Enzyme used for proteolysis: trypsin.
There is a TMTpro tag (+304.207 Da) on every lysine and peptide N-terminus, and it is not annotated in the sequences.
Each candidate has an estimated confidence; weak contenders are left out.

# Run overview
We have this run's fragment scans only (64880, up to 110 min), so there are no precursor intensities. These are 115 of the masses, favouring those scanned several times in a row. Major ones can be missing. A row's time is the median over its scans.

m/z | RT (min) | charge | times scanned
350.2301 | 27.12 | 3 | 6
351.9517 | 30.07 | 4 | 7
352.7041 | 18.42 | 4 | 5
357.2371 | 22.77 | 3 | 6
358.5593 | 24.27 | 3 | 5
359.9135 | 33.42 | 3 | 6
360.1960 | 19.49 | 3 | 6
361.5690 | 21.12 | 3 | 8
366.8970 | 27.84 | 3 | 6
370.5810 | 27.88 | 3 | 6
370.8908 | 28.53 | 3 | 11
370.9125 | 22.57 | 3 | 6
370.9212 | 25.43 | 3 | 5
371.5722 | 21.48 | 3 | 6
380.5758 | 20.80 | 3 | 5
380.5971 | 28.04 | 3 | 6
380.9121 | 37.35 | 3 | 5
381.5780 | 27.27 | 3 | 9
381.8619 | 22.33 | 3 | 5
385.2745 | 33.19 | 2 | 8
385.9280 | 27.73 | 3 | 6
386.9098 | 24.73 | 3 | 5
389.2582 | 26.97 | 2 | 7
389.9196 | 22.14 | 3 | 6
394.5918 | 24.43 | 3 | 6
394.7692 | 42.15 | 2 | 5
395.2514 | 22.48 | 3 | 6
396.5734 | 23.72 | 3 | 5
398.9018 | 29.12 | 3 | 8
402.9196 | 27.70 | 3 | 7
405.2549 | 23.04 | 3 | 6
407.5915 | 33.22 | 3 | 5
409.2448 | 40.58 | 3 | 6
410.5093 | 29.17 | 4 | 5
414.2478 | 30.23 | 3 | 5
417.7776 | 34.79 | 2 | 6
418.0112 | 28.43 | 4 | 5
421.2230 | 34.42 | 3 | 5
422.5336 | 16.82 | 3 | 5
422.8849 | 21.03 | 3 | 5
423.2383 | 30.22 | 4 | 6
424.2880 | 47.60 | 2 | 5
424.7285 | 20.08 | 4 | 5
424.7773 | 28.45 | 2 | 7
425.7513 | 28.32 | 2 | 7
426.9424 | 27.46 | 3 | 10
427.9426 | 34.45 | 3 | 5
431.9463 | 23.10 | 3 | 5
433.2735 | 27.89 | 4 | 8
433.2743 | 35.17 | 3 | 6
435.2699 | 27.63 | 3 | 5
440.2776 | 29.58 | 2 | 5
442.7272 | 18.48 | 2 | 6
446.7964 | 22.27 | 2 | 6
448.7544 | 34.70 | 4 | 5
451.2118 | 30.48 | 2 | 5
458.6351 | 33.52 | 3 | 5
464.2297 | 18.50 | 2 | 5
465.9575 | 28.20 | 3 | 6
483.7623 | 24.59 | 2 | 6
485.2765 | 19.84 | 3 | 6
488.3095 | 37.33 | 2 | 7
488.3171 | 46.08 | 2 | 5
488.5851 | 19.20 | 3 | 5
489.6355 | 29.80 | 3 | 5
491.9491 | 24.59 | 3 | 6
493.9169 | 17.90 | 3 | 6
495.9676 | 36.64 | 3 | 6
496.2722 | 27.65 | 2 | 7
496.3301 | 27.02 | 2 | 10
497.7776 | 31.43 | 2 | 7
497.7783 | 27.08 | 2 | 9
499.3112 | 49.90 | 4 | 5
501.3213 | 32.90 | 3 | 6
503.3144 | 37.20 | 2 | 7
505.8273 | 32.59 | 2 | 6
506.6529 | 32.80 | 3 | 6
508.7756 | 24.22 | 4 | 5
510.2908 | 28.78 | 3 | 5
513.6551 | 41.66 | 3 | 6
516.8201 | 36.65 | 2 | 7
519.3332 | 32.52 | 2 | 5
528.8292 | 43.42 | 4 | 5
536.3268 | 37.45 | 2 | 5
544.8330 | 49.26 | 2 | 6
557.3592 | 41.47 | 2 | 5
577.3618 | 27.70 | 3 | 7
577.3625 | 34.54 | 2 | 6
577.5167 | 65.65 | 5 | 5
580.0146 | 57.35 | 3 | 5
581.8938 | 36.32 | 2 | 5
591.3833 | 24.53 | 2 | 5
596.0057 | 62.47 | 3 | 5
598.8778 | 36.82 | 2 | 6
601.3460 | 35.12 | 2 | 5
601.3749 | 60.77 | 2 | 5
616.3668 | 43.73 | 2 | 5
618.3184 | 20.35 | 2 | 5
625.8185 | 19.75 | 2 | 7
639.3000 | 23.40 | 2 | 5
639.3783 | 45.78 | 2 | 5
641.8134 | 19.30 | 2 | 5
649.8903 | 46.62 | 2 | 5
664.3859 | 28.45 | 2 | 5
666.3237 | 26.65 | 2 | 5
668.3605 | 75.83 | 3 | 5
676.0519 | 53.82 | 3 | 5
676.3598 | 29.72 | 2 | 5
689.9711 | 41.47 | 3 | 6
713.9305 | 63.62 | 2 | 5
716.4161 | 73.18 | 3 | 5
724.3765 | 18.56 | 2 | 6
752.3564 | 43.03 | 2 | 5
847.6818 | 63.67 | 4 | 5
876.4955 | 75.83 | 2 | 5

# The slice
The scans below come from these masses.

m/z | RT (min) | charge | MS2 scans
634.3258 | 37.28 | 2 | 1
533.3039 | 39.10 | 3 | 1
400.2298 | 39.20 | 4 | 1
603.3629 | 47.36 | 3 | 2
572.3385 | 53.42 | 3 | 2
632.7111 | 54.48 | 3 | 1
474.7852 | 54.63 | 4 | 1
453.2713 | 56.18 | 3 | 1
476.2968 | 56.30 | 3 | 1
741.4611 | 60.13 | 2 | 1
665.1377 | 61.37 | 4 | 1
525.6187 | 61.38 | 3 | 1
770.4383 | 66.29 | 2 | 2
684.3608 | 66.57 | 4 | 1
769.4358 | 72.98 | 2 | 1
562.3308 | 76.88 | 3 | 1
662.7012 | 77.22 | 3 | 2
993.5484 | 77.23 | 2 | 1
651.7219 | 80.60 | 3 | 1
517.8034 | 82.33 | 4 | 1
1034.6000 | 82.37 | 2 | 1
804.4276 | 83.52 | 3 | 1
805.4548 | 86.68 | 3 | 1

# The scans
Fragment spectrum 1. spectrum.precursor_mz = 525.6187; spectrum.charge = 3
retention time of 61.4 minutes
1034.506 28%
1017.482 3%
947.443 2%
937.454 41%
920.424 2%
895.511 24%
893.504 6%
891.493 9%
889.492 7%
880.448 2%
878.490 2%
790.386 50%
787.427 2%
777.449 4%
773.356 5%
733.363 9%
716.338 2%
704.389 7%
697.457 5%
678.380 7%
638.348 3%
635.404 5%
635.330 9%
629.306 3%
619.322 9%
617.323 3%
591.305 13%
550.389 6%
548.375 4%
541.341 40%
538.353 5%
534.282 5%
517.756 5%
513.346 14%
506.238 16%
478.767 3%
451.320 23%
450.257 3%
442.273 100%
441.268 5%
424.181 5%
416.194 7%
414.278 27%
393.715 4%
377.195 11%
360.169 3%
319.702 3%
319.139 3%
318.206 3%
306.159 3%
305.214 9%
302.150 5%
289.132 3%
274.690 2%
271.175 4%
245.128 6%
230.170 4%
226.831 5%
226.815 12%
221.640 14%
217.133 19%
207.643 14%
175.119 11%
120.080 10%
Possible peptides:
1. HVPFGNIEAMR	very strong
Peak assignments:
1034.506 28% <y9>
1017.482 3% <y9-NH3>
947.443 2% <unknown>
937.454 41% <y8>
920.424 2% <y8-NH3>
895.511 24% <unknown>
893.504 6% <unknown>
891.493 9% <unknown>
889.492 7% <unknown>
880.448 2% <unknown>
878.490 2% <unknown>
790.386 50% <y7>
787.427 2% <unknown>
777.449 4% <unknown>
773.356 5% <y7-NH3>
733.363 9% <y6>
716.338 2% <y6-NH3>
704.389 7% <unknown>
697.457 5% <unknown>
678.380 7% <unknown>
638.348 3% <unknown>
635.404 5% <unknown>
635.330 9% <unknown>
629.306 3% <unknown>
619.322 9% <y5>
617.323 3% <unknown>
591.305 13% <unknown>
550.389 6% <unknown>
548.375 4% <unknown>
541.341 40% <b2>
538.353 5% <unknown>
534.282 5% <unknown>
517.756 5% <y9++>
513.346 14% <a2>
506.238 16% <y4>
478.767 3% <b6++>
451.320 23% <unknown>
450.257 3% <unknown>
442.273 100% <b1>
441.268 5% <unknown>
424.181 5% <unknown>
416.194 7% <internal PFGN>
414.278 27% <a1>
393.715 4% <unknown>
377.195 11% <y3>
360.169 3% <y3-NH3>
319.702 3% <b3++>
319.139 3% <internal FGN>
318.206 3% <unknown>
306.159 3% <y2>
305.214 9% <intact tag>
302.150 5% <internal PFG>
289.132 3% <y2-NH3>
274.690 2% <unknown>
271.175 4% <b2++>
245.128 6% <internal PF>
230.170 4% <unknown>
226.831 5% <unknown>
226.815 12% <unknown>
221.640 14% <b1++>
217.133 19% <internal PF-CO>
207.643 14% <unknown>
175.119 11% <y1>
120.080 10% <imm(F)>

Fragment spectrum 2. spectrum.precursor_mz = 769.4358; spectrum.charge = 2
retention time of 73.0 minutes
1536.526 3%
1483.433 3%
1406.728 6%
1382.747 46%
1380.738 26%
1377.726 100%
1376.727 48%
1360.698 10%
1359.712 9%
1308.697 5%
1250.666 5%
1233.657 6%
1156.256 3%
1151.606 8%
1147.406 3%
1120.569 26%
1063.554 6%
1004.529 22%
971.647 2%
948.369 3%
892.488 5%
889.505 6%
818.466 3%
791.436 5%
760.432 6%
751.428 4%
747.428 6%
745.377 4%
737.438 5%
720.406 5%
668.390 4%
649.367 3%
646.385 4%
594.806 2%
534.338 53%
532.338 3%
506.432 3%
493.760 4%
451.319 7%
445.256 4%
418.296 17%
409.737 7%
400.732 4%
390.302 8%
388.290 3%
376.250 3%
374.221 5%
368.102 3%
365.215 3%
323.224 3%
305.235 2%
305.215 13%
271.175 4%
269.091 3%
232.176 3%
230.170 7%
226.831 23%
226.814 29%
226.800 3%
Possible peptides:
1. LGGNTAADFVLR	very strong
Peak assignments:
1536.526 3% <unknown>
1483.433 3% <unknown>
1406.728 6% <unknown>
1382.747 46% <unknown>
1380.738 26% <unknown>
1377.726 100% <unknown>
1376.727 48% <unknown>
1360.698 10% <unknown>
1359.712 9% <unknown>
1308.697 5% <unknown>
1250.666 5% <b10>
1233.657 6% <b10-NH3>
1156.256 3% <unknown>
1151.606 8% <b9>
1147.406 3% <unknown>
1120.569 26% <y11>
1063.554 6% <y10>
1004.529 22% <b8>
971.647 2% <unknown>
948.369 3% <unknown>
892.488 5% <y8>
889.505 6% <b7>
818.466 3% <b6>
791.436 5% <y7>
760.432 6% <precursor-H2O++>
751.428 4% <unknown>
747.428 6% <b5>
745.377 4% <unknown>
737.438 5% <unknown>
720.406 5% <y6>
668.390 4% <unknown>
649.367 3% <y5>
646.385 4% <b4>
594.806 2% <unknown>
534.338 53% <y4>
532.338 3% <b3>
506.432 3% <unknown>
493.760 4% <unknown>
451.319 7% <unknown>
445.256 4% <unknown>
418.296 17% <b1>
409.737 7% <unknown>
400.732 4% <unknown>
390.302 8% <a1>
388.290 3% <unknown>
376.250 3% <unknown>
374.221 5% <unknown>
368.102 3% <unknown>
365.215 3% <unknown>
323.224 3% <unknown>
305.235 2% <unknown>
305.215 13% <intact tag>
271.175 4% <y2-NH3>
269.091 3% <unknown>
232.176 3% <unknown>
230.170 7% <unknown>
226.831 23% <unknown>
226.814 29% <unknown>
226.800 3% <unknown>

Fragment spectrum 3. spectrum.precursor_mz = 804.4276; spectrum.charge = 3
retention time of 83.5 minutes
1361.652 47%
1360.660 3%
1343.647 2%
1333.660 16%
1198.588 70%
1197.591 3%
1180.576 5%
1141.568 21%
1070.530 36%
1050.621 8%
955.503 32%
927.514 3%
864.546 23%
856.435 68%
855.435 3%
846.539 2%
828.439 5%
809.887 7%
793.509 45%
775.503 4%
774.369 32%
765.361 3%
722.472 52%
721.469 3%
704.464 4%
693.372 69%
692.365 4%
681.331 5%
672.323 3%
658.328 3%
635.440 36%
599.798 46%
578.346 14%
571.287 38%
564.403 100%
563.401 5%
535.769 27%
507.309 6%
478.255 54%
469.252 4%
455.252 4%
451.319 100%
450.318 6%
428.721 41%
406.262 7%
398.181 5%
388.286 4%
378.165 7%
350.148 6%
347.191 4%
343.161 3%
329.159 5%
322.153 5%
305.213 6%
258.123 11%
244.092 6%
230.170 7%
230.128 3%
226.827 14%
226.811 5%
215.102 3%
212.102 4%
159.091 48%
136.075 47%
Possible peptides:
1. TTADYVDAGYWAASAIK	very strong
Peak assignments:
1361.652 47% <b10>
1360.660 3% <unknown>
1343.647 2% <b10-H2O>
1333.660 16% <a10>
1198.588 70% <b9>
1197.591 3% <unknown>
1180.576 5% <b9-H2O>
1141.568 21% <b8>
1070.530 36% <b7>
1050.621 8% <y7>
955.503 32% <b6>
927.514 3% <a6>
864.546 23% <y6>
856.435 68% <b5>
855.435 3% <unknown>
846.539 2% <y6-H2O>
828.439 5% <a5>
809.887 7% <unknown>
793.509 45% <y5>
775.503 4% <y5-H2O>
774.369 32% <unknown>
765.361 3% <unknown>
722.472 52% <y4>
721.469 3% <unknown>
704.464 4% <y4-H2O>
693.372 69% <b4>
692.365 4% <unknown>
681.331 5% <unknown>
672.323 3% <unknown>
658.328 3% <unknown>
635.440 36% <y3>
599.798 46% <unknown>
578.346 14% <b3>
571.287 38% <unknown>
564.403 100% <y2>
563.401 5% <unknown>
535.769 27% <unknown>
507.309 6% <b2>
478.255 54% <unknown>
469.252 4% <unknown>
455.252 4% <unknown>
451.319 100% <y1>
450.318 6% <unknown>
428.721 41% <unknown>
406.262 7% <b1>
398.181 5% <unknown>
388.286 4% <unknown>
378.165 7% <internal DYV>
350.148 6% <internal YW>
347.191 4% <unknown>
343.161 3% <internal VDAG>
329.159 5% <internal WAA>
322.153 5% <internal YW-CO>
305.213 6% <intact tag>
258.123 11% <internal WA>
244.092 6% <internal DAG>
230.170 7% <unknown>
230.128 3% <internal WA-CO>
226.827 14% <unknown>
226.811 5% <unknown>
215.102 3% <internal VD>
212.102 4% <unknown>
159.091 48% <imm(W)>
136.075 47% <imm(Y)>

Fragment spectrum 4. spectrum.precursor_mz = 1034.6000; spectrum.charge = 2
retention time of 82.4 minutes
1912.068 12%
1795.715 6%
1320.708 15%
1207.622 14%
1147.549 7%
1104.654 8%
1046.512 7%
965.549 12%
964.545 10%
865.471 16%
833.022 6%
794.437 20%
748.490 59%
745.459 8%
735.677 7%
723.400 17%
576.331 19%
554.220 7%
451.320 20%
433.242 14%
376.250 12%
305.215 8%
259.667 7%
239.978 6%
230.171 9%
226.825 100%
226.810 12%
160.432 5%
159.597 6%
Possible peptides:
1. AEAFAAVENIPSIK	very strong
Peak assignments:
1912.068 12% <unknown>
1795.715 6% <unknown>
1320.708 15% <b10>
1207.622 14% <b9>
1147.549 7% <unknown>
1104.654 8% <y7>
1046.512 7% <unknown>
965.549 12% <b7 13C>
964.545 10% <b7>
865.471 16% <b6>
833.022 6% <unknown>
794.437 20% <b5>
748.490 59% <y4>
745.459 8% <unknown>
735.677 7% <unknown>
723.400 17% <b4>
576.331 19% <b3>
554.220 7% <unknown>
451.320 20% <y1>
433.242 14% <unknown>
376.250 12% <b1>
305.215 8% <intact tag>
259.667 7% <unknown>
239.978 6% <unknown>
230.171 9% <unknown>
226.825 100% <unknown>
226.810 12% <unknown>
160.432 5% <unknown>
159.597 6% <unknown>

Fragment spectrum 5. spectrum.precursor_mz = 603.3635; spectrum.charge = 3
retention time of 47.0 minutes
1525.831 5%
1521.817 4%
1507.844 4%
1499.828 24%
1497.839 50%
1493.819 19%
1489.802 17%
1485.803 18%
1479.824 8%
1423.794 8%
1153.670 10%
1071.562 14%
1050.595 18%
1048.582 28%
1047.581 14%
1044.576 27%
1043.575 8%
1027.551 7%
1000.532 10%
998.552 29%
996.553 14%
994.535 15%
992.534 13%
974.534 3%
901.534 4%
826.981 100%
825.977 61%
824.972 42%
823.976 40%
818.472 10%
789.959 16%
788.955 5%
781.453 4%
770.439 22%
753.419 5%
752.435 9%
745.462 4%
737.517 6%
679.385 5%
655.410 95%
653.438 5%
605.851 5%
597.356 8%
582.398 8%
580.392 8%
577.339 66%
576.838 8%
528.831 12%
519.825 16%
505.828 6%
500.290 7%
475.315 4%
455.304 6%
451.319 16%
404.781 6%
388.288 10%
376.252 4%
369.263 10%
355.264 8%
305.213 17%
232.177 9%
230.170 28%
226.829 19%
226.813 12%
Possible peptides:
1. KATEN[Deamidated]GFK	very strong
Peak assignments:
1525.831 5% <unknown>
1521.817 4% <unknown>
1507.844 4% <unknown>
1499.828 24% <unknown>
1497.839 50% <unknown>
1493.819 19% <unknown>
1489.802 17% <unknown>
1485.803 18% <unknown>
1479.824 8% <unknown>
1423.794 8% <unknown>
1153.670 10% <b5>
1071.562 14% <y7>
1050.595 18% <unknown>
1048.582 28% <unknown>
1047.581 14% <unknown>
1044.576 27% <unknown>
1043.575 8% <unknown>
1027.551 7% <unknown>
1000.532 10% <y6>
998.552 29% <unknown>
996.553 14% <unknown>
994.535 15% <unknown>
992.534 13% <unknown>
974.534 3% <unknown>
901.534 4% <unknown>
826.981 100% <unknown>
825.977 61% <unknown>
824.972 42% <unknown>
823.976 40% <unknown>
818.472 10% <unknown>
789.959 16% <unknown>
788.955 5% <unknown>
781.453 4% <unknown>
770.439 22% <y4>
753.419 5% <unknown>
752.435 9% <unknown>
745.462 4% <unknown>
737.517 6% <b1>
679.385 5% <b7++>
655.410 95% <y3>
653.438 5% <unknown>
605.851 5% <b6++>
597.356 8% <precursor-H2O+++>
582.398 8% <unknown>
580.392 8% <unknown>
577.339 66% <b5++>
576.838 8% <unknown>
528.831 12% <unknown>
519.825 16% <b4++>
505.828 6% <unknown>
500.290 7% <unknown>
475.315 4% <unknown>
455.304 6% <b3++>
451.319 16% <y1>
404.781 6% <b2++>
388.288 10% <unknown>
376.252 4% <unknown>
369.263 10% <b1++>
355.264 8% <unknown>
305.213 17% <intact tag>
232.177 9% <unknown>
230.170 28% <unknown>
226.829 19% <unknown>
226.813 12% <unknown>

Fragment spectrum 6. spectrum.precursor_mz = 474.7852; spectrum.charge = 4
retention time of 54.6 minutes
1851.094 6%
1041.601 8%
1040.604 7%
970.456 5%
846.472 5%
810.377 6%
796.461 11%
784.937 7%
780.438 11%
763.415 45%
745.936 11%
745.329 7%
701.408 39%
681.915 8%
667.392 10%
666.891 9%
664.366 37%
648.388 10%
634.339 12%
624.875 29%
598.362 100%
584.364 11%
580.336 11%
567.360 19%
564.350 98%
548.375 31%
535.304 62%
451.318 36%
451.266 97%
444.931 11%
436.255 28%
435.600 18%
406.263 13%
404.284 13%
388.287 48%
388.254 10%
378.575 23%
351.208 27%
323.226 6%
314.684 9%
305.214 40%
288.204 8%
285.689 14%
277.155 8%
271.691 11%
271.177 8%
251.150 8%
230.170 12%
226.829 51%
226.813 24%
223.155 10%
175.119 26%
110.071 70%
Possible peptides:
1. TEIDKHIYLR	very strong
Peak assignments:
1851.094 6% <unknown>
1041.601 8% <unknown>
1040.604 7% <unknown>
970.456 5% <unknown>
846.472 5% <unknown>
810.377 6% <unknown>
796.461 11% <unknown>
784.937 7% <unknown>
780.438 11% <unknown>
763.415 45% <b4>
745.936 11% <y9++>
745.329 7% <unknown>
701.408 39% <y5>
681.915 8% <unknown>
667.392 10% <b6++ 13C>
666.891 9% <b6++>
664.366 37% <unknown>
648.388 10% <b3>
634.339 12% <unknown>
624.875 29% <y7++>
598.362 100% <b5++>
584.364 11% <unknown>
580.336 11% <unknown>
567.360 19% <y6++>
564.350 98% <y4>
548.375 31% <unknown>
535.304 62% <b2>
451.318 36% <unknown>
451.266 97% <y3>
444.931 11% <b6+++>
436.255 28% <unknown>
435.600 18% <unknown>
406.263 13% <b1>
404.284 13% <unknown>
388.287 48% <unknown>
388.254 10% <unknown>
378.575 23% <y6+++>
351.208 27% <y5++>
323.226 6% <unknown>
314.684 9% <unknown>
305.214 40% <intact tag>
288.204 8% <y2>
285.689 14% <unknown>
277.155 8% <internal IY>
271.691 11% <unknown>
271.177 8% <y2-NH3>
251.150 8% <internal HI>
230.170 12% <unknown>
226.829 51% <unknown>
226.813 24% <unknown>
223.155 10% <internal HI-CO>
175.119 26% <y1>
110.071 70% <imm(H)>

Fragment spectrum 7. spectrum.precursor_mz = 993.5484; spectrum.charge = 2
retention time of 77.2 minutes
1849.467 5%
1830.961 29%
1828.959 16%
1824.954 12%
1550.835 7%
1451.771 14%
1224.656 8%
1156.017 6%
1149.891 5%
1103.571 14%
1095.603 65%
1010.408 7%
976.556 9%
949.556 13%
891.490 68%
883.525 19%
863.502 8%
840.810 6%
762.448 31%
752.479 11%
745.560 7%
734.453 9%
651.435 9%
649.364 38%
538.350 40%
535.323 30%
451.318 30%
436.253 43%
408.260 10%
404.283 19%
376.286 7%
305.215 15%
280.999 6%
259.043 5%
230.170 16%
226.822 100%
Possible peptides:
1. MVNLEPDMTISK	very strong
Peak assignments:
1849.467 5% <unknown>
1830.961 29% <unknown>
1828.959 16% <unknown>
1824.954 12% <unknown>
1550.835 7% <y11>
1451.771 14% <y10>
1224.656 8% <unknown>
1156.017 6% <unknown>
1149.891 5% <unknown>
1103.571 14% <b7>
1095.603 65% <y7>
1010.408 7% <unknown>
976.556 9% <unknown>
949.556 13% <unknown>
891.490 68% <b5>
883.525 19% <y5>
863.502 8% <unknown>
840.810 6% <unknown>
762.448 31% <b4>
752.479 11% <y4>
745.560 7% <unknown>
734.453 9% <a4>
651.435 9% <y3>
649.364 38% <b3>
538.350 40% <y2>
535.323 30% <b2>
451.318 30% <y1>
436.253 43% <b1>
408.260 10% <a1>
404.283 19% <unknown>
376.286 7% <unknown>
305.215 15% <intact tag>
280.999 6% <unknown>
259.043 5% <unknown>
230.170 16% <unknown>
226.822 100% <unknown>

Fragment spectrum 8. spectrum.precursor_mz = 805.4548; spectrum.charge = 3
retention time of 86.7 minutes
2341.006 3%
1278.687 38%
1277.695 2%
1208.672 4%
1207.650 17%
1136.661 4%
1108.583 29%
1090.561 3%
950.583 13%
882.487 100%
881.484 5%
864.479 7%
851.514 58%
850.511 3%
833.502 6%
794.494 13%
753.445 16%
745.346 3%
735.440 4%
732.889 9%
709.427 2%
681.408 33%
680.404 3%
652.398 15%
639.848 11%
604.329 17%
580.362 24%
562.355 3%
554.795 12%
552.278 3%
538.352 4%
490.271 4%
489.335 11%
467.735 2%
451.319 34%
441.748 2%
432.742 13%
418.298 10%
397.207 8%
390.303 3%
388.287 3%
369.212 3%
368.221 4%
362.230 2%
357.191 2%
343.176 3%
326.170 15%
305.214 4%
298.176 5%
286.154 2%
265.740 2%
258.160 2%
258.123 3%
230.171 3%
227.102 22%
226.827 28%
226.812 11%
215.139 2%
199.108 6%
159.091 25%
Possible peptides:
1. IAYTEPEVAWVGLTEK	very strong
Peak assignments:
2341.006 3% <unknown>
1278.687 38% <b9>
1277.695 2% <unknown>
1208.672 4% <unknown>
1207.650 17% <b8>
1136.661 4% <y7>
1108.583 29% <b7>
1090.561 3% <unknown>
950.583 13% <y6>
882.487 100% <b5>
881.484 5% <unknown>
864.479 7% <b5-H2O>
851.514 58% <y5>
850.511 3% <unknown>
833.502 6% <y5-H2O>
794.494 13% <y4>
753.445 16% <b4>
745.346 3% <unknown>
735.440 4% <b4-H2O>
732.889 9% <unknown>
709.427 2% <unknown>
681.408 33% <y3>
680.404 3% <unknown>
652.398 15% <b3>
639.848 11% <unknown>
604.329 17% <unknown>
580.362 24% <y2>
562.355 3% <y2-H2O>
554.795 12% <unknown>
552.278 3% <unknown>
538.352 4% <unknown>
490.271 4% <unknown>
489.335 11% <b2>
467.735 2% <unknown>
451.319 34% <y1>
441.748 2% <unknown>
432.742 13% <unknown>
418.298 10% <b1>
397.207 8% <internal PEVA>
390.303 3% <a1>
388.287 3% <unknown>
369.212 3% <unknown>
368.221 4% <unknown>
362.230 2% <unknown>
357.191 2% <internal VAW>
343.176 3% <internal WVG>
326.170 15% <internal PEV>
305.214 4% <intact tag>
298.176 5% <unknown>
286.154 2% <internal WV>
265.740 2% <unknown>
258.160 2% <internal WV-CO>
258.123 3% <internal AW>
230.171 3% <unknown>
227.102 22% <internal EP>
226.827 28% <unknown>
226.812 11% <unknown>
215.139 2% <internal LT>
199.108 6% <internal EP-CO>
159.091 25% <imm(W)>

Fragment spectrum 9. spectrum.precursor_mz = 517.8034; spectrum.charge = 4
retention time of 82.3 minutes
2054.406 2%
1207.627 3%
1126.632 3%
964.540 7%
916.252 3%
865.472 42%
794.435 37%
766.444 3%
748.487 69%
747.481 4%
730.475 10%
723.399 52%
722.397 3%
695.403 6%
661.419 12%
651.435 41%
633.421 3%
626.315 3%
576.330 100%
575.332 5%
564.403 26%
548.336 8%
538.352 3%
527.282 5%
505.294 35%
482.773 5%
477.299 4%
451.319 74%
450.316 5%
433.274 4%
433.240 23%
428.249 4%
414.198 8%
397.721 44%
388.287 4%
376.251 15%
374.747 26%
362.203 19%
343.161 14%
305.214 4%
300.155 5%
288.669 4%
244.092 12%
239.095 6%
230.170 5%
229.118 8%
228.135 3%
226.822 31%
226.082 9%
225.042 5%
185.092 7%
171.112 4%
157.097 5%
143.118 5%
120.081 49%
The same neutral mass as scan 4, at another charge and at about the same time. Shared peaks include that scan's b3, b4, b5, b6, b7, b9, y1 and y4.
Possible peptides:
1. AEAFAAVENIPSIK	very strong
Peak assignments:
2054.406 2% <unknown>
1207.627 3% <b9>
1126.632 3% <unknown>
964.540 7% <b7>
916.252 3% <unknown>
865.472 42% <b6>
794.435 37% <b5>
766.444 3% <a5>
748.487 69% <y4>
747.481 4% <unknown>
730.475 10% <y4-H2O>
723.399 52% <b4>
722.397 3% <unknown>
695.403 6% <a4>
661.419 12% <unknown>
651.435 41% <y3>
633.421 3% <y3-H2O>
626.315 3% <unknown>
576.330 100% <b3>
575.332 5% <unknown>
564.403 26% <y2>
548.336 8% <a3>
538.352 3% <unknown>
527.282 5% <unknown>
505.294 35% <b2>
482.773 5% <unknown>
477.299 4% <a2>
451.319 74% <y1>
450.316 5% <unknown>
433.274 4% <unknown>
433.240 23% <unknown>
428.249 4% <unknown>
414.198 8% <internal AVEN>
397.721 44% <unknown>
388.287 4% <unknown>
376.251 15% <b1>
374.747 26% <y4++>
362.203 19% <unknown>
343.161 14% <internal VEN>
305.214 4% <intact tag>
300.155 5% <internal AVE>
288.669 4% <unknown>
244.092 12% <internal EN>
239.095 6% <unknown>
230.170 5% <unknown>
229.118 8% <internal VE>
228.135 3% <internal NI>
226.822 31% <unknown>
226.082 9% <internal EN-H2O>
225.042 5% <unknown>
185.092 7% <internal PS>
171.112 4% <internal AV>
157.097 5% <internal PS-CO>
143.118 5% <internal AV-CO>
120.081 49% <imm(F)>

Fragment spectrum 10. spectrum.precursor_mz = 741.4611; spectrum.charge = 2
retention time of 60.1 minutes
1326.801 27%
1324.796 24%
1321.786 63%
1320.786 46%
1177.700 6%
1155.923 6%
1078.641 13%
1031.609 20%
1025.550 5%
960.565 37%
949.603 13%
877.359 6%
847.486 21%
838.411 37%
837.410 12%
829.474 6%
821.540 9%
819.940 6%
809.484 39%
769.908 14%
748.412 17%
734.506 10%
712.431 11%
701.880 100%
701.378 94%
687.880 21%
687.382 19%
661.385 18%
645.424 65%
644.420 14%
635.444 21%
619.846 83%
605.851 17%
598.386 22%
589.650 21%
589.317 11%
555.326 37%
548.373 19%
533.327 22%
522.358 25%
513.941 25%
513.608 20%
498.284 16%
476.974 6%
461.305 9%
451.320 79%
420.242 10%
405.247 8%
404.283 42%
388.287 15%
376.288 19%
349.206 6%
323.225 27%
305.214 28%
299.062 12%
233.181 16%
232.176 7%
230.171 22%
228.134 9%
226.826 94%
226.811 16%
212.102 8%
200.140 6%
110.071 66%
Possible peptides:
1. VEGASVLAK	very strong
Peak assignments:
1326.801 27% <unknown>
1324.796 24% <unknown>
1321.786 63% <unknown>
1320.786 46% <unknown>
1177.700 6% <unknown>
1155.923 6% <unknown>
1078.641 13% <y8>
1031.609 20% <b8>
1025.550 5% <unknown>
960.565 37% <b7>
949.603 13% <y7>
877.359 6% <unknown>
847.486 21% <b6>
838.411 37% <unknown>
837.410 12% <unknown>
829.474 6% <b6-H2O>
821.540 9% <y5>
819.940 6% <unknown>
809.484 39% <unknown>
769.908 14% <unknown>
748.412 17% <b5>
734.506 10% <y4>
712.431 11% <unknown>
701.880 100% <unknown>
701.378 94% <unknown>
687.880 21% <unknown>
687.382 19% <unknown>
661.385 18% <b4>
645.424 65% <unknown>
644.420 14% <unknown>
635.444 21% <y3>
619.846 83% <unknown>
605.851 17% <unknown>
598.386 22% <unknown>
589.650 21% <unknown>
589.317 11% <unknown>
555.326 37% <unknown>
548.373 19% <unknown>
533.327 22% <b2>
522.358 25% <y2>
513.941 25% <unknown>
513.608 20% <unknown>
498.284 16% <unknown>
476.974 6% <unknown>
461.305 9% <unknown>
451.320 79% <y1>
420.242 10% <unknown>
405.247 8% <unknown>
404.283 42% <b1>
388.287 15% <unknown>
376.288 19% <a1>
349.206 6% <unknown>
323.225 27% <unknown>
305.214 28% <intact tag>
299.062 12% <unknown>
233.181 16% <unknown>
232.176 7% <unknown>
230.171 22% <unknown>
228.134 9% <unknown>
226.826 94% <unknown>
226.811 16% <unknown>
212.102 8% <unknown>
200.140 6% <unknown>
110.071 66% <unknown>

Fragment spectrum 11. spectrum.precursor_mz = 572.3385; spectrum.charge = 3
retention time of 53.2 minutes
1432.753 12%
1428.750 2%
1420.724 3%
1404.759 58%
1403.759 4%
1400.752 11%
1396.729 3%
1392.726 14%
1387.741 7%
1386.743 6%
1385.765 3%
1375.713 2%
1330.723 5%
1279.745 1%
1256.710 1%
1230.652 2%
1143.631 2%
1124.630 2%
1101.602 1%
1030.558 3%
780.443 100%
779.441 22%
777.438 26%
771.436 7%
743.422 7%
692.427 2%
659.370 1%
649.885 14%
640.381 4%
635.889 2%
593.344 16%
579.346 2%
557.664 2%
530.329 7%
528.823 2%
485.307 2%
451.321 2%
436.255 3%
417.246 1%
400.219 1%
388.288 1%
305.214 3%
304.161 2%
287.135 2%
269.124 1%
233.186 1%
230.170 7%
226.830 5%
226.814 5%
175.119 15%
Possible peptides:
1. MTKSELIER	very strong
Peak assignments:
1432.753 12% <unknown>
1428.750 2% <unknown>
1420.724 3% <unknown>
1404.759 58% <unknown>
1403.759 4% <unknown>
1400.752 11% <unknown>
1396.729 3% <unknown>
1392.726 14% <unknown>
1387.741 7% <unknown>
1386.743 6% <unknown>
1385.765 3% <unknown>
1375.713 2% <unknown>
1330.723 5% <unknown>
1279.745 1% <y8>
1256.710 1% <unknown>
1230.652 2% <unknown>
1143.631 2% <unknown>
1124.630 2% <unknown>
1101.602 1% <unknown>
1030.558 3% <unknown>
780.443 100% <unknown>
779.441 22% <unknown>
777.438 26% <unknown>
771.436 7% <unknown>
743.422 7% <unknown>
692.427 2% <unknown>
659.370 1% <y5>
649.885 14% <b6++>
640.381 4% <y8++>
635.889 2% <unknown>
593.344 16% <b5++>
579.346 2% <unknown>
557.664 2% <unknown>
530.329 7% <y4>
528.823 2% <b4++>
485.307 2% <b3++>
451.321 2% <unknown>
436.255 3% <b1>
417.246 1% <y3>
400.219 1% <y3-NH3>
388.288 1% <unknown>
305.214 3% <intact tag>
304.161 2% <y2>
287.135 2% <y2-NH3>
269.124 1% <unknown>
233.186 1% <unknown>
230.170 7% <unknown>
226.830 5% <unknown>
226.814 5% <unknown>
175.119 15% <y1>

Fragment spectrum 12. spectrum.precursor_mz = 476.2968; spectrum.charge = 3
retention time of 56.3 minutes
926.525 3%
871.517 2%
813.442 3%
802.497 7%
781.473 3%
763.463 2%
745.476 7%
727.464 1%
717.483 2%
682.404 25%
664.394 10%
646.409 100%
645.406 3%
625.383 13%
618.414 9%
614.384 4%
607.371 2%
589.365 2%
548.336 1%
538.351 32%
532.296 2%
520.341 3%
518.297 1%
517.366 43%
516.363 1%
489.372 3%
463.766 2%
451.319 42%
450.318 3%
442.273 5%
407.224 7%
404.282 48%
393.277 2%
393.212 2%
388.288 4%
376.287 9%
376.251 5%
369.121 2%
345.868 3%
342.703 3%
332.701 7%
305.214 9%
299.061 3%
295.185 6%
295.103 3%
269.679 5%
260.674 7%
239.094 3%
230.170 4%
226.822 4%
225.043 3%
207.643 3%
Possible peptides:
1. VIEVGSSK	very strong
Peak assignments:
926.525 3% <unknown>
871.517 2% <b6-H2O>
813.442 3% <unknown>
802.497 7% <b5>
781.473 3% <y5>
763.463 2% <y5-H2O>
745.476 7% <b4>
727.464 1% <b4-H2O>
717.483 2% <a4>
682.404 25% <y4>
664.394 10% <y4-H2O>
646.409 100% <b3>
645.406 3% <unknown>
625.383 13% <y3>
618.414 9% <a3>
614.384 4% <unknown>
607.371 2% <y3-H2O>
589.365 2% <unknown>
548.336 1% <unknown>
538.351 32% <y2>
532.296 2% <unknown>
520.341 3% <y2-H2O>
518.297 1% <unknown>
517.366 43% <b2>
516.363 1% <unknown>
489.372 3% <a2>
463.766 2% <unknown>
451.319 42% <y1>
450.318 3% <unknown>
442.273 5% <unknown>
407.224 7% <unknown>
404.282 48% <b1>
393.277 2% <unknown>
393.212 2% <unknown>
388.288 4% <unknown>
376.287 9% <a1>
376.251 5% <unknown>
369.121 2% <unknown>
345.868 3% <unknown>
342.703 3% <unknown>
332.701 7% <y4-H2O++>
305.214 9% <intact tag>
299.061 3% <unknown>
295.185 6% <unknown>
295.103 3% <unknown>
269.679 5% <y2++>
260.674 7% <y2-H2O++>
239.094 3% <unknown>
230.170 4% <unknown>
226.822 4% <unknown>
225.043 3% <unknown>
207.643 3% <unknown>

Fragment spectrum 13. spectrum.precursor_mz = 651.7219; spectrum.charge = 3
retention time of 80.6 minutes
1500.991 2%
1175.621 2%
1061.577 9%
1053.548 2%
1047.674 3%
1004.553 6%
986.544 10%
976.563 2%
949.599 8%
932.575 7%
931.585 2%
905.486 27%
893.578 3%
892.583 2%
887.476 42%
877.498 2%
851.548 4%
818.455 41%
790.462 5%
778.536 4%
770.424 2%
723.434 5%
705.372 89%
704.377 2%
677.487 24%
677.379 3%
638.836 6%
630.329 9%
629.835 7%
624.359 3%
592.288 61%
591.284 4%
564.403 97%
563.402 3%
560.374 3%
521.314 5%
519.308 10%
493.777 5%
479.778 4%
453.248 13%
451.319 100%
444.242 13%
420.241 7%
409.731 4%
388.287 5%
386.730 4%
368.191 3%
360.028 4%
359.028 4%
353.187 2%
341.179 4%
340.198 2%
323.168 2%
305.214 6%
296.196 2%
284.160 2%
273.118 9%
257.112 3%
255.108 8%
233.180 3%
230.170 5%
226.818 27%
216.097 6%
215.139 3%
Possible peptides:
1. DGDLISVGNTLIK	very strong
Peak assignments:
1500.991 2% <unknown>
1175.621 2% <b9>
1061.577 9% <b8>
1053.548 2% <unknown>
1047.674 3% <unknown>
1004.553 6% <b7>
986.544 10% <b7-H2O>
976.563 2% <a7>
949.599 8% <y6>
932.575 7% <y6-NH3>
931.585 2% <y6-H2O>
905.486 27% <b6>
893.578 3% <unknown>
892.583 2% <y5>
887.476 42% <b6-H2O>
877.498 2% <a6>
851.548 4% <unknown>
818.455 41% <b5>
790.462 5% <a5>
778.536 4% <y4>
770.424 2% <unknown>
723.434 5% <unknown>
705.372 89% <b4>
704.377 2% <unknown>
677.487 24% <y3>
677.379 3% <a4>
638.836 6% <unknown>
630.329 9% <unknown>
629.835 7% <unknown>
624.359 3% <unknown>
592.288 61% <b3>
591.284 4% <unknown>
564.403 97% <y2>
563.402 3% <unknown>
560.374 3% <unknown>
521.314 5% <unknown>
519.308 10% <unknown>
493.777 5% <unknown>
479.778 4% <unknown>
453.248 13% <unknown>
451.319 100% <y1>
444.242 13% <unknown>
420.241 7% <b1>
409.731 4% <unknown>
388.287 5% <unknown>
386.730 4% <unknown>
368.191 3% <unknown>
360.028 4% <unknown>
359.028 4% <unknown>
353.187 2% <unknown>
341.179 4% <unknown>
340.198 2% <unknown>
323.168 2% <unknown>
305.214 6% <intact tag>
296.196 2% <unknown>
284.160 2% <unknown>
273.118 9% <internal GNT>
257.112 3% <unknown>
255.108 8% <internal GNT-H2O>
233.180 3% <unknown>
230.170 5% <unknown>
226.818 27% <unknown>
216.097 6% <internal NT>
215.139 3% <internal TL>

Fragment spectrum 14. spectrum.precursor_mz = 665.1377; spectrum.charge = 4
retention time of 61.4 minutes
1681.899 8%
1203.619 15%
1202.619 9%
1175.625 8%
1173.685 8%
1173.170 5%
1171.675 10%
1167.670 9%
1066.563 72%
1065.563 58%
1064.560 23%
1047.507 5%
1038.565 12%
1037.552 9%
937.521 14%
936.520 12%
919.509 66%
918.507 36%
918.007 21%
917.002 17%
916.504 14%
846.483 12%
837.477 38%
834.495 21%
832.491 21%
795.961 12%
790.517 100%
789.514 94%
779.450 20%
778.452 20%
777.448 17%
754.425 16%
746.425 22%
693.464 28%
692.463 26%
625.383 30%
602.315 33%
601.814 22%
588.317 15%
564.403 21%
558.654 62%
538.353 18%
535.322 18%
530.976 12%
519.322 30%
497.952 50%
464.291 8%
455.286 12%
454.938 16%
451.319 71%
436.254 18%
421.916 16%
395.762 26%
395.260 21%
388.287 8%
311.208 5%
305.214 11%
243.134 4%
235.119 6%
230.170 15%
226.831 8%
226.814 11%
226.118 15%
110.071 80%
Possible peptides:
1. KYHPEVEVTVIESSK	strong
Peak assignments:
1681.899 8% <unknown>
1203.619 15% <unknown>
1202.619 9% <unknown>
1175.625 8% <unknown>
1173.685 8% <unknown>
1173.170 5% <unknown>
1171.675 10% <unknown>
1167.670 9% <unknown>
1066.563 72% <unknown>
1065.563 58% <unknown>
1064.560 23% <unknown>
1047.507 5% <unknown>
1038.565 12% <unknown>
1037.552 9% <unknown>
937.521 14% <unknown>
936.520 12% <unknown>
919.509 66% <unknown>
918.507 36% <unknown>
918.007 21% <unknown>
917.002 17% <unknown>
916.504 14% <unknown>
846.483 12% <b9++>
837.477 38% <b9-H2O++>
834.495 21% <unknown>
832.491 21% <unknown>
795.961 12% <b8++>
790.517 100% <unknown>
789.514 94% <unknown>
779.450 20% <unknown>
778.452 20% <unknown>
777.448 17% <unknown>
754.425 16% <y4>
746.425 22% <b7++>
693.464 28% <unknown>
692.463 26% <unknown>
625.383 30% <y3>
602.315 33% <unknown>
601.814 22% <unknown>
588.317 15% <unknown>
564.403 21% <unknown>
558.654 62% <unknown>
538.353 18% <y2>
535.322 18% <unknown>
530.976 12% <b8+++>
519.322 30% <b3++>
497.952 50% <b7+++>
464.291 8% <unknown>
455.286 12% <unknown>
454.938 16% <b6+++>
451.319 71% <y1>
436.254 18% <unknown>
421.916 16% <b5+++>
395.762 26% <unknown>
395.260 21% <unknown>
388.287 8% <unknown>
311.208 5% <unknown>
305.214 11% <intact tag>
243.134 4% <unknown>
235.119 6% <unknown>
230.170 15% <unknown>
226.831 8% <unknown>
226.814 11% <unknown>
226.118 15% <unknown>
110.071 80% <imm(H)>
Apparently also in the isolation window: MVLETGEHPGALK, 3+, precursor 664.05. Ions: b2 535.322, y2 564.403, y4 692.463, b4 777.448, y5 789.514, b7 1064.560

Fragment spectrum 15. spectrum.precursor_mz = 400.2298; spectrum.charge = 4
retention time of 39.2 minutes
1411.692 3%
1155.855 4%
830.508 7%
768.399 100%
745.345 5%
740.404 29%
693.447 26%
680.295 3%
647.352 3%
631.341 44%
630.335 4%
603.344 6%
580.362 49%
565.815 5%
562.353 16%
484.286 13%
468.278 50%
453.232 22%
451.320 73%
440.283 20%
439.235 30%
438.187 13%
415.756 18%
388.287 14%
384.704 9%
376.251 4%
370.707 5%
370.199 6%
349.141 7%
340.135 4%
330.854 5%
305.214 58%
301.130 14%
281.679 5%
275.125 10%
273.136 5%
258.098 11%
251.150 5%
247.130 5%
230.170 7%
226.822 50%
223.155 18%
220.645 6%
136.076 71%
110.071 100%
Possible peptides:
1. YYHHIEK	very strong
Peak assignments:
1411.692 3% <unknown>
1155.855 4% <unknown>
830.508 7% <y4>
768.399 100% <b3>
745.345 5% <unknown>
740.404 29% <a3>
693.447 26% <y3>
680.295 3% <unknown>
647.352 3% <unknown>
631.341 44% <b2>
630.335 4% <unknown>
603.344 6% <a2>
580.362 49% <y2>
565.815 5% <y6++>
562.353 16% <y2-H2O>
484.286 13% <y5++>
468.278 50% <b1>
453.232 22% <b4++>
451.320 73% <y1>
440.283 20% <a1>
439.235 30% <unknown>
438.187 13% <internal YHH>
415.756 18% <y4++>
388.287 14% <unknown>
384.704 9% <b3++>
376.251 4% <unknown>
370.707 5% <unknown>
370.199 6% <unknown>
349.141 7% <unknown>
340.135 4% <unknown>
330.854 5% <unknown>
305.214 58% <intact tag>
301.130 14% <internal YH>
281.679 5% <y2-H2O++>
275.125 10% <internal HH>
273.136 5% <internal YH-CO>
258.098 11% <unknown>
251.150 5% <internal HI>
247.130 5% <internal HH-CO>
230.170 7% <unknown>
226.822 50% <unknown>
223.155 18% <internal HI-CO>
220.645 6% <unknown>
136.076 71% <imm(Y)>
110.071 100% <imm(H)>

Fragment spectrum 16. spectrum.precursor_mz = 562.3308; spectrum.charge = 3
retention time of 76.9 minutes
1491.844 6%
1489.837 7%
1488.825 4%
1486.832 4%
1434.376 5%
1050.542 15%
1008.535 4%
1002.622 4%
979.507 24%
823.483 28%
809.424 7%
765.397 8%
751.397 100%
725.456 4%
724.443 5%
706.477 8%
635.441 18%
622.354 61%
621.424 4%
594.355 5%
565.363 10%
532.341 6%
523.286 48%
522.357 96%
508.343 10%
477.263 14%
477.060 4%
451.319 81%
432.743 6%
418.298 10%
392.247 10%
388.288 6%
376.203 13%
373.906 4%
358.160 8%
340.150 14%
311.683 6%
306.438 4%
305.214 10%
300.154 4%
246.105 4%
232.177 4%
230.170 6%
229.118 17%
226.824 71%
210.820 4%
Possible peptides:
1. SMVELDALAK	very strong
Peak assignments:
1491.844 6% <unknown>
1489.837 7% <unknown>
1488.825 4% <unknown>
1486.832 4% <unknown>
1434.376 5% <unknown>
1050.542 15% <b7>
1008.535 4% <unknown>
1002.622 4% <unknown>
979.507 24% <b6>
823.483 28% <unknown>
809.424 7% <unknown>
765.397 8% <unknown>
751.397 100% <b4>
725.456 4% <unknown>
724.443 5% <unknown>
706.477 8% <y4>
635.441 18% <y3>
622.354 61% <b3>
621.424 4% <unknown>
594.355 5% <a3>
565.363 10% <unknown>
532.341 6% <unknown>
523.286 48% <b2>
522.357 96% <y2>
508.343 10% <unknown>
477.263 14% <unknown>
477.060 4% <unknown>
451.319 81% <y1>
432.743 6% <unknown>
418.298 10% <unknown>
392.247 10% <b1>
388.288 6% <unknown>
376.203 13% <unknown>
373.906 4% <unknown>
358.160 8% <internal ELD>
340.150 14% <internal ELD-H2O>
311.683 6% <unknown>
306.438 4% <unknown>
305.214 10% <intact tag>
300.154 4% <internal LDA>
246.105 4% <unknown>
232.177 4% <unknown>
230.170 6% <unknown>
229.118 17% <internal VE>
226.824 71% <unknown>
210.820 4% <unknown>

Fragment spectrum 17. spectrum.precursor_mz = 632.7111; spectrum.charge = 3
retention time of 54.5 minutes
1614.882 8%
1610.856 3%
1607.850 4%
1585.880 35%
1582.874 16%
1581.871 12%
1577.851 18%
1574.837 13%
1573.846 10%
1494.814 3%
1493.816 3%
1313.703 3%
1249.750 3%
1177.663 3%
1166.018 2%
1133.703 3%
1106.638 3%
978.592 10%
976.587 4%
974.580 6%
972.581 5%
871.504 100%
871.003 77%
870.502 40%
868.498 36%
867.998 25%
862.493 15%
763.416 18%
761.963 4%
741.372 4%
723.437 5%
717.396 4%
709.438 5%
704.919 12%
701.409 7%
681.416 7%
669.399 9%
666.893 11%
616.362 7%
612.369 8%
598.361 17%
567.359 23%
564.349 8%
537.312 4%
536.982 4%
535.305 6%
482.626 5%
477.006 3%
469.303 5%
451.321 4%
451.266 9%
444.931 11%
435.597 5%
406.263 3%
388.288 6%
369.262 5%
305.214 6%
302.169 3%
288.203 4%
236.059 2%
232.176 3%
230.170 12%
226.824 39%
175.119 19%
Same neutral mass as scan 6, in a different charge state and at about the same time. Shared peaks include that scan's b5++, b6++, y1, y2, y3, y4, y5 and y6++.
Possible peptides:
1. TEIDKHIYLR	very strong
Peak assignments:
1614.882 8% <unknown>
1610.856 3% <unknown>
1607.850 4% <unknown>
1585.880 35% <unknown>
1582.874 16% <unknown>
1581.871 12% <unknown>
1577.851 18% <unknown>
1574.837 13% <unknown>
1573.846 10% <unknown>
1494.814 3% <unknown>
1493.816 3% <unknown>
1313.703 3% <unknown>
1249.750 3% <unknown>
1177.663 3% <unknown>
1166.018 2% <unknown>
1133.703 3% <y6>
1106.638 3% <unknown>
978.592 10% <unknown>
976.587 4% <unknown>
974.580 6% <unknown>
972.581 5% <unknown>
871.504 100% <unknown>
871.003 77% <unknown>
870.502 40% <unknown>
868.498 36% <unknown>
867.998 25% <unknown>
862.493 15% <unknown>
763.416 18% <b4>
761.963 4% <unknown>
741.372 4% <unknown>
723.437 5% <b7++>
717.396 4% <unknown>
709.438 5% <unknown>
704.919 12% <unknown>
701.409 7% <y5>
681.416 7% <y8++>
669.399 9% <unknown>
666.893 11% <b6++>
616.362 7% <y7-NH3++>
612.369 8% <unknown>
598.361 17% <b5++>
567.359 23% <y6++>
564.349 8% <y4>
537.312 4% <unknown>
536.982 4% <unknown>
535.305 6% <b2>
482.626 5% <unknown>
477.006 3% <unknown>
469.303 5% <unknown>
451.321 4% <unknown>
451.266 9% <y3>
444.931 11% <unknown>
435.597 5% <unknown>
406.263 3% <b1>
388.288 6% <unknown>
369.262 5% <unknown>
305.214 6% <intact tag>
302.169 3% <unknown>
288.203 4% <y2>
236.059 2% <unknown>
232.176 3% <unknown>
230.170 12% <unknown>
226.824 39% <unknown>
175.119 19% <y1>

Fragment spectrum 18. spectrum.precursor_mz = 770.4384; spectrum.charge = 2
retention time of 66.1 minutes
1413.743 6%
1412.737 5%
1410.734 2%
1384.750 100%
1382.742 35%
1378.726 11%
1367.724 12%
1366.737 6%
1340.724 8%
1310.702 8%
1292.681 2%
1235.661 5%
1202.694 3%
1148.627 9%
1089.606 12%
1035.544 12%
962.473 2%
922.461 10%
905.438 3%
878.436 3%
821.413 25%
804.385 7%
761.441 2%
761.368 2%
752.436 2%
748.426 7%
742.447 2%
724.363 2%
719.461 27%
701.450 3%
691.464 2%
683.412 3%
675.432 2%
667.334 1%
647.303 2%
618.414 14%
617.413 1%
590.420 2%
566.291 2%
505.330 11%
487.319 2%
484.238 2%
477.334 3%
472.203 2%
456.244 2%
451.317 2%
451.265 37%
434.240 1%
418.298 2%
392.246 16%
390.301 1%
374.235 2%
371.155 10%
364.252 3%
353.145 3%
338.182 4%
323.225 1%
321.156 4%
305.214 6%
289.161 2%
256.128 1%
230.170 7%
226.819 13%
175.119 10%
Possible peptides:
1. SILTPGTDIYR	very strong
Peak assignments:
1413.743 6% <unknown>
1412.737 5% <unknown>
1410.734 2% <unknown>
1384.750 100% <unknown>
1382.742 35% <unknown>
1378.726 11% <unknown>
1367.724 12% <unknown>
1366.737 6% <unknown>
1340.724 8% <unknown>
1310.702 8% <unknown>
1292.681 2% <unknown>
1235.661 5% <unknown>
1202.694 3% <b9>
1148.627 9% <y10>
1089.606 12% <b8>
1035.544 12% <y9>
962.473 2% <unknown>
922.461 10% <y8>
905.438 3% <y8-NH3>
878.436 3% <unknown>
821.413 25% <y7>
804.385 7% <y7-NH3>
761.441 2% <unknown>
761.368 2% <unknown>
752.436 2% <unknown>
748.426 7% <unknown>
742.447 2% <unknown>
724.363 2% <y6>
719.461 27% <b4>
701.450 3% <b4-H2O>
691.464 2% <a4>
683.412 3% <unknown>
675.432 2% <unknown>
667.334 1% <y5>
647.303 2% <internal PGTDIY>
618.414 14% <b3>
617.413 1% <unknown>
590.420 2% <a3>
566.291 2% <y4>
505.330 11% <b2>
487.319 2% <b2-H2O>
484.238 2% <internal PGTDI>
477.334 3% <a2>
472.203 2% <unknown>
456.244 2% <unknown>
451.317 2% <unknown>
451.265 37% <y3>
434.240 1% <y3-NH3>
418.298 2% <unknown>
392.246 16% <b1>
390.301 1% <unknown>
374.235 2% <unknown>
371.155 10% <internal PGTD>
364.252 3% <a1>
353.145 3% <unknown>
338.182 4% <y2>
323.225 1% <unknown>
321.156 4% <y2-NH3>
305.214 6% <intact tag>
289.161 2% <unknown>
256.128 1% <internal TPG>
230.170 7% <unknown>
226.819 13% <unknown>
175.119 10% <y1>

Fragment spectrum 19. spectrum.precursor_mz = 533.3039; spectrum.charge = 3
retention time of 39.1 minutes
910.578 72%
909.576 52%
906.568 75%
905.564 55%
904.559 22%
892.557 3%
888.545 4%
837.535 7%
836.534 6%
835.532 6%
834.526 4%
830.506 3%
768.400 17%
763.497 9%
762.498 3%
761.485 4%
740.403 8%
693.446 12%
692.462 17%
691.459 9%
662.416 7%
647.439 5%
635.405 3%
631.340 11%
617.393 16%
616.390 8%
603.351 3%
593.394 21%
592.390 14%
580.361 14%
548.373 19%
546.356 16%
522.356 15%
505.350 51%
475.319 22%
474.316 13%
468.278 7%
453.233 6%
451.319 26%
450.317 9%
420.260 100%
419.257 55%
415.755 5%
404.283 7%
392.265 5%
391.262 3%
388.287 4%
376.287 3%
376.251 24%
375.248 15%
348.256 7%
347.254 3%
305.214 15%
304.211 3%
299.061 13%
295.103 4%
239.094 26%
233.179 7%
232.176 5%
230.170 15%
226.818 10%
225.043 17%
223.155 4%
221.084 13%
The same neutral mass as scan 15, at another charge and at about the same time. Shared peaks include scan 15's b2, b3, b4++, y1, y2, y3, y4 and y4++.
Possible peptides:
1. YYHHIEK	strong
Peak assignments:
910.578 72% <unknown>
909.576 52% <unknown>
906.568 75% <unknown>
905.564 55% <unknown>
904.559 22% <unknown>
892.557 3% <unknown>
888.545 4% <unknown>
837.535 7% <unknown>
836.534 6% <unknown>
835.532 6% <unknown>
834.526 4% <unknown>
830.506 3% <y4>
768.400 17% <b3>
763.497 9% <unknown>
762.498 3% <unknown>
761.485 4% <unknown>
740.403 8% <a3>
693.446 12% <y3>
692.462 17% <unknown>
691.459 9% <unknown>
662.416 7% <unknown>
647.439 5% <unknown>
635.405 3% <unknown>
631.340 11% <b2>
617.393 16% <unknown>
616.390 8% <unknown>
603.351 3% <a2>
593.394 21% <unknown>
592.390 14% <unknown>
580.361 14% <y2>
548.373 19% <unknown>
546.356 16% <unknown>
522.356 15% <unknown>
505.350 51% <unknown>
475.319 22% <unknown>
474.316 13% <unknown>
468.278 7% <b1>
453.233 6% <b4++>
451.319 26% <y1>
450.317 9% <unknown>
420.260 100% <unknown>
419.257 55% <unknown>
415.755 5% <y4++>
404.283 7% <unknown>
392.265 5% <unknown>
391.262 3% <unknown>
388.287 4% <unknown>
376.287 3% <unknown>
376.251 24% <unknown>
375.248 15% <unknown>
348.256 7% <unknown>
347.254 3% <unknown>
305.214 15% <intact tag>
304.211 3% <unknown>
299.061 13% <unknown>
295.103 4% <unknown>
239.094 26% <unknown>
233.179 7% <unknown>
232.176 5% <unknown>
230.170 15% <unknown>
226.818 10% <unknown>
225.043 17% <unknown>
223.155 4% <unknown>
221.084 13% <unknown>

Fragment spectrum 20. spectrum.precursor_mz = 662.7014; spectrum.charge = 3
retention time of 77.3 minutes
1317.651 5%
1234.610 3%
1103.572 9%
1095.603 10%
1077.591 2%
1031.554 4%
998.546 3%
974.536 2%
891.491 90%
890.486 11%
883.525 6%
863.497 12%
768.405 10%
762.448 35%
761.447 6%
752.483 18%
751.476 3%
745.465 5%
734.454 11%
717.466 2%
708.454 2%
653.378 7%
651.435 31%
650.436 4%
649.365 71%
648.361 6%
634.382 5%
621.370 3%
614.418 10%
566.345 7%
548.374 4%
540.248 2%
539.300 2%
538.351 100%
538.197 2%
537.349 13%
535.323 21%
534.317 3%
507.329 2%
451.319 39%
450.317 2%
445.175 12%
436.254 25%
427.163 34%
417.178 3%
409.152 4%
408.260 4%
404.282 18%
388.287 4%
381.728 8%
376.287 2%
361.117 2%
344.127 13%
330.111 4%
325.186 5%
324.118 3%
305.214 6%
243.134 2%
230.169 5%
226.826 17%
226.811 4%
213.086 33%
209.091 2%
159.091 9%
Same neutral mass as scan 7, at another charge and at about the same time. Recurring here: scan 7's b5, b7, y1, y2, y3, y4, y5 and y7.
Possible peptides:
1. MVNLEPDMTISK	very strong
Peak assignments:
1317.651 5% <b9-H2O>
1234.610 3% <b8>
1103.572 9% <b7>
1095.603 10% <y7>
1077.591 2% <y7-H2O>
1031.554 4% <unknown>
998.546 3% <y6>
974.536 2% <unknown>
891.491 90% <b5>
890.486 11% <unknown>
883.525 6% <y5>
863.497 12% <a5>
768.405 10% <unknown>
762.448 35% <b4>
761.447 6% <unknown>
752.483 18% <y4>
751.476 3% <unknown>
745.465 5% <unknown>
734.454 11% <a4>
717.466 2% <unknown>
708.454 2% <unknown>
653.378 7% <unknown>
651.435 31% <y3>
650.436 4% <unknown>
649.365 71% <b3>
648.361 6% <unknown>
634.382 5% <unknown>
621.370 3% <a3>
614.418 10% <unknown>
566.345 7% <unknown>
548.374 4% <unknown>
540.248 2% <unknown>
539.300 2% <y7-H2O++>
538.351 100% <y2>
538.197 2% <unknown>
537.349 13% <unknown>
535.323 21% <b2>
534.317 3% <unknown>
507.329 2% <a2>
451.319 39% <y1>
450.317 2% <unknown>
445.175 12% <internal PDMT>
436.254 25% <b1>
427.163 34% <unknown>
417.178 3% <unknown>
409.152 4% <unknown>
408.260 4% <a1>
404.282 18% <unknown>
388.287 4% <unknown>
381.728 8% <unknown>
376.287 2% <unknown>
361.117 2% <unknown>
344.127 13% <internal PDM>
330.111 4% <unknown>
325.186 5% <unknown>
324.118 3% <unknown>
305.214 6% <intact tag>
243.134 2% <internal LE>
230.169 5% <unknown>
226.826 17% <unknown>
226.811 4% <unknown>
213.086 33% <internal PD>
209.091 2% <unknown>
159.091 9% <unknown>

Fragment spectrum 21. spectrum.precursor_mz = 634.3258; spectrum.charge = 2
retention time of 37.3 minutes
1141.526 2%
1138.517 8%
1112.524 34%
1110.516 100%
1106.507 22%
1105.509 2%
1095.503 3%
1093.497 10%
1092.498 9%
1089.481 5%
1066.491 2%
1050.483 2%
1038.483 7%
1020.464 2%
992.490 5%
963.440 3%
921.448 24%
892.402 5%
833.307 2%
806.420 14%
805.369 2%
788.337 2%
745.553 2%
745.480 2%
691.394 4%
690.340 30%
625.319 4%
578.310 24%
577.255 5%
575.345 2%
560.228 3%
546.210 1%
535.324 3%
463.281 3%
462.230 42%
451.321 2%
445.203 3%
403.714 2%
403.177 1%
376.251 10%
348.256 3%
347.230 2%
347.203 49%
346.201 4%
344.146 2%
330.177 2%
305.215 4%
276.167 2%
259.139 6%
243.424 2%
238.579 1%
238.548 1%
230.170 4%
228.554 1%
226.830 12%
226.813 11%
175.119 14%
Possible peptides:
1. ASDLDDATR	very strong
Peak assignments:
1141.526 2% <unknown>
1138.517 8% <unknown>
1112.524 34% <unknown>
1110.516 100% <unknown>
1106.507 22% <unknown>
1105.509 2% <unknown>
1095.503 3% <unknown>
1093.497 10% <unknown>
1092.498 9% <unknown>
1089.481 5% <unknown>
1066.491 2% <unknown>
1050.483 2% <unknown>
1038.483 7% <unknown>
1020.464 2% <unknown>
992.490 5% <b7>
963.440 3% <unknown>
921.448 24% <b6>
892.402 5% <y8>
833.307 2% <unknown>
806.420 14% <b5>
805.369 2% <y7>
788.337 2% <y7-NH3>
745.553 2% <unknown>
745.480 2% <unknown>
691.394 4% <b4>
690.340 30% <y6>
625.319 4% <precursor-H2O++>
578.310 24% <b3>
577.255 5% <y5>
575.345 2% <unknown>
560.228 3% <y5-NH3>
546.210 1% <unknown>
535.324 3% <unknown>
463.281 3% <b2>
462.230 42% <y4>
451.321 2% <unknown>
445.203 3% <y4-NH3>
403.714 2% <unknown>
403.177 1% <unknown>
376.251 10% <b1>
348.256 3% <a1>
347.230 2% <unknown>
347.203 49% <y3>
346.201 4% <unknown>
344.146 2% <internal DLD>
330.177 2% <y3-NH3>
305.215 4% <intact tag>
276.167 2% <y2>
259.139 6% <y2-NH3>
243.424 2% <unknown>
238.579 1% <unknown>
238.548 1% <unknown>
230.170 4% <unknown>
228.554 1% <unknown>
226.830 12% <unknown>
226.813 11% <unknown>
175.119 14% <y1>

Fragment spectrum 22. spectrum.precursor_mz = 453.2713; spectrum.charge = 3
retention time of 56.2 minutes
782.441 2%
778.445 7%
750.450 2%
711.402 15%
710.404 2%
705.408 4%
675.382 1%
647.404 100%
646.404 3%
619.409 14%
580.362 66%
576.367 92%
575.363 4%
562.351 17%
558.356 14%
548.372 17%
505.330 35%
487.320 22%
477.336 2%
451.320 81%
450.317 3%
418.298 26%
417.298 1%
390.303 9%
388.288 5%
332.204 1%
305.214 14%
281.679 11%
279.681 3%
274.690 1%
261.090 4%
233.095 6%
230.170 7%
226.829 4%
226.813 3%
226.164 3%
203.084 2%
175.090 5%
Possible peptides:
1. ISAAMEK	very strong
Peak assignments:
782.441 2% <y4>
778.445 7% <b5>
750.450 2% <a5>
711.402 15% <y3>
710.404 2% <unknown>
705.408 4% <unknown>
675.382 1% <unknown>
647.404 100% <b4>
646.404 3% <unknown>
619.409 14% <a4>
580.362 66% <y2>
576.367 92% <b3>
575.363 4% <unknown>
562.351 17% <y2-H2O>
558.356 14% <b3-H2O>
548.372 17% <a3>
505.330 35% <b2>
487.320 22% <b2-H2O>
477.336 2% <a2>
451.320 81% <y1>
450.317 3% <unknown>
418.298 26% <b1>
417.298 1% <unknown>
390.303 9% <a1>
388.288 5% <unknown>
332.204 1% <unknown>
305.214 14% <intact tag>
281.679 11% <y2-H2O++>
279.681 3% <unknown>
274.690 1% <unknown>
261.090 4% <internal ME>
233.095 6% <internal ME-CO>
230.170 7% <unknown>
226.829 4% <unknown>
226.813 3% <unknown>
226.164 3% <y1++>
203.084 2% <internal AM>
175.090 5% <internal AM-CO>

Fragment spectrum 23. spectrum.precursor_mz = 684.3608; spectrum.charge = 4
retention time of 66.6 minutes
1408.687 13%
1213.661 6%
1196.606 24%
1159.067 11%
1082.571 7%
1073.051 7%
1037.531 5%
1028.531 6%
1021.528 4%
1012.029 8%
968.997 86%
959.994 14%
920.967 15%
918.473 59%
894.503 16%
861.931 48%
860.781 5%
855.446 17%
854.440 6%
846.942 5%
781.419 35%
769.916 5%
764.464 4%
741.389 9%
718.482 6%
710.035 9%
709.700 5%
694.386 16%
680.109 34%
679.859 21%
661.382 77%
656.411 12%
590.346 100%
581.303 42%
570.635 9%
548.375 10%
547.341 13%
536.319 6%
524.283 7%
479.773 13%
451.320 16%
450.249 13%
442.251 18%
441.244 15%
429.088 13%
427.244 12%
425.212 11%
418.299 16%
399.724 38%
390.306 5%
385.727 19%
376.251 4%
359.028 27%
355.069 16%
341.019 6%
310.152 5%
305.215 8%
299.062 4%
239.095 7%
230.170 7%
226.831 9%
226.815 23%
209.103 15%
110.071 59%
Possible peptides:
1. IGDAHTIGTRPDNGMLSLGVSYR	very strong
Peak assignments:
1408.687 13% <y13>
1213.661 6% <unknown>
1196.606 24% <y11>
1159.067 11% <y22++>
1082.571 7% <y10>
1073.051 7% <y20++>
1037.531 5% <y19++>
1028.531 6% <unknown>
1021.528 4% <unknown>
1012.029 8% <unknown>
968.997 86% <y18++>
959.994 14% <y18-H2O++>
920.967 15% <b15++>
918.473 59% <y17++>
894.503 16% <y8>
861.931 48% <y16++>
860.781 5% <unknown>
855.446 17% <b14++>
854.440 6% <unknown>
846.942 5% <unknown>
781.419 35% <y7>
769.916 5% <b12++>
764.464 4% <unknown>
741.389 9% <unknown>
718.482 6% <unknown>
710.035 9% <unknown>
709.700 5% <unknown>
694.386 16% <y6>
680.109 34% <precursor-NH3++++>
679.859 21% <precursor-H2O++++>
661.382 77% <b4>
656.411 12% <unknown>
590.346 100% <b3>
581.303 42% <y5>
570.635 9% <b14+++>
548.375 10% <unknown>
547.341 13% <unknown>
536.319 6% <unknown>
524.283 7% <y4>
479.773 13% <unknown>
451.320 16% <unknown>
450.249 13% <b6++>
442.251 18% <unknown>
441.244 15% <b6-H2O++>
429.088 13% <unknown>
427.244 12% <unknown>
425.212 11% <y3>
418.299 16% <b1>
399.724 38% <b5++>
390.306 5% <a1>
385.727 19% <unknown>
376.251 4% <unknown>
359.028 27% <unknown>
355.069 16% <unknown>
341.019 6% <unknown>
310.152 5% <internal AHT>
305.215 8% <intact tag>
299.062 4% <unknown>
239.095 7% <unknown>
230.170 7% <unknown>
226.831 9% <unknown>
226.815 23% <unknown>
209.103 15% <internal AH>
110.071 59% <imm(H)>

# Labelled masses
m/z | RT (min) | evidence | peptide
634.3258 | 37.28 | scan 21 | ASDLDDATR
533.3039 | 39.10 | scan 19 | YYHHIEK
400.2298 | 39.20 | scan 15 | YYHHIEK
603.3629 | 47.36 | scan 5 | KATEN[Deamidated]GFK
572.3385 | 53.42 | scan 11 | MTKSELIER
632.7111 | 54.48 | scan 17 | TEIDKHIYLR
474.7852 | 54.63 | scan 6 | TEIDKHIYLR
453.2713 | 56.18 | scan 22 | ISAAMEK
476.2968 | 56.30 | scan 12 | VIEVGSSK
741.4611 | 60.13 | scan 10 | VEGASVLAK
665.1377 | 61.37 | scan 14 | KYHPEVEVTVIESSK
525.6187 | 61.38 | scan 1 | HVPFGNIEAMR
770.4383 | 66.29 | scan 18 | SILTPGTDIYR
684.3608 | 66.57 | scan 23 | IGDAHTIGTRPDNGMLSLGVSYR
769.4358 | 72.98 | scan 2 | LGGNTAADFVLR
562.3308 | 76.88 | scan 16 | SMVELDALAK
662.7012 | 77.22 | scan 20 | MVNLEPDMTISK
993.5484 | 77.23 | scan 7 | MVNLEPDMTISK
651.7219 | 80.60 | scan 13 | DGDLISVGNTLIK
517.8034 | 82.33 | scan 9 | AEAFAAVENIPSIK
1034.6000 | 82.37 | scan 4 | AEAFAAVENIPSIK
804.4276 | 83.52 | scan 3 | TTADYVDAGYWAASAIK
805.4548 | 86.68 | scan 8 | IAYTEPEVAWVGLTEK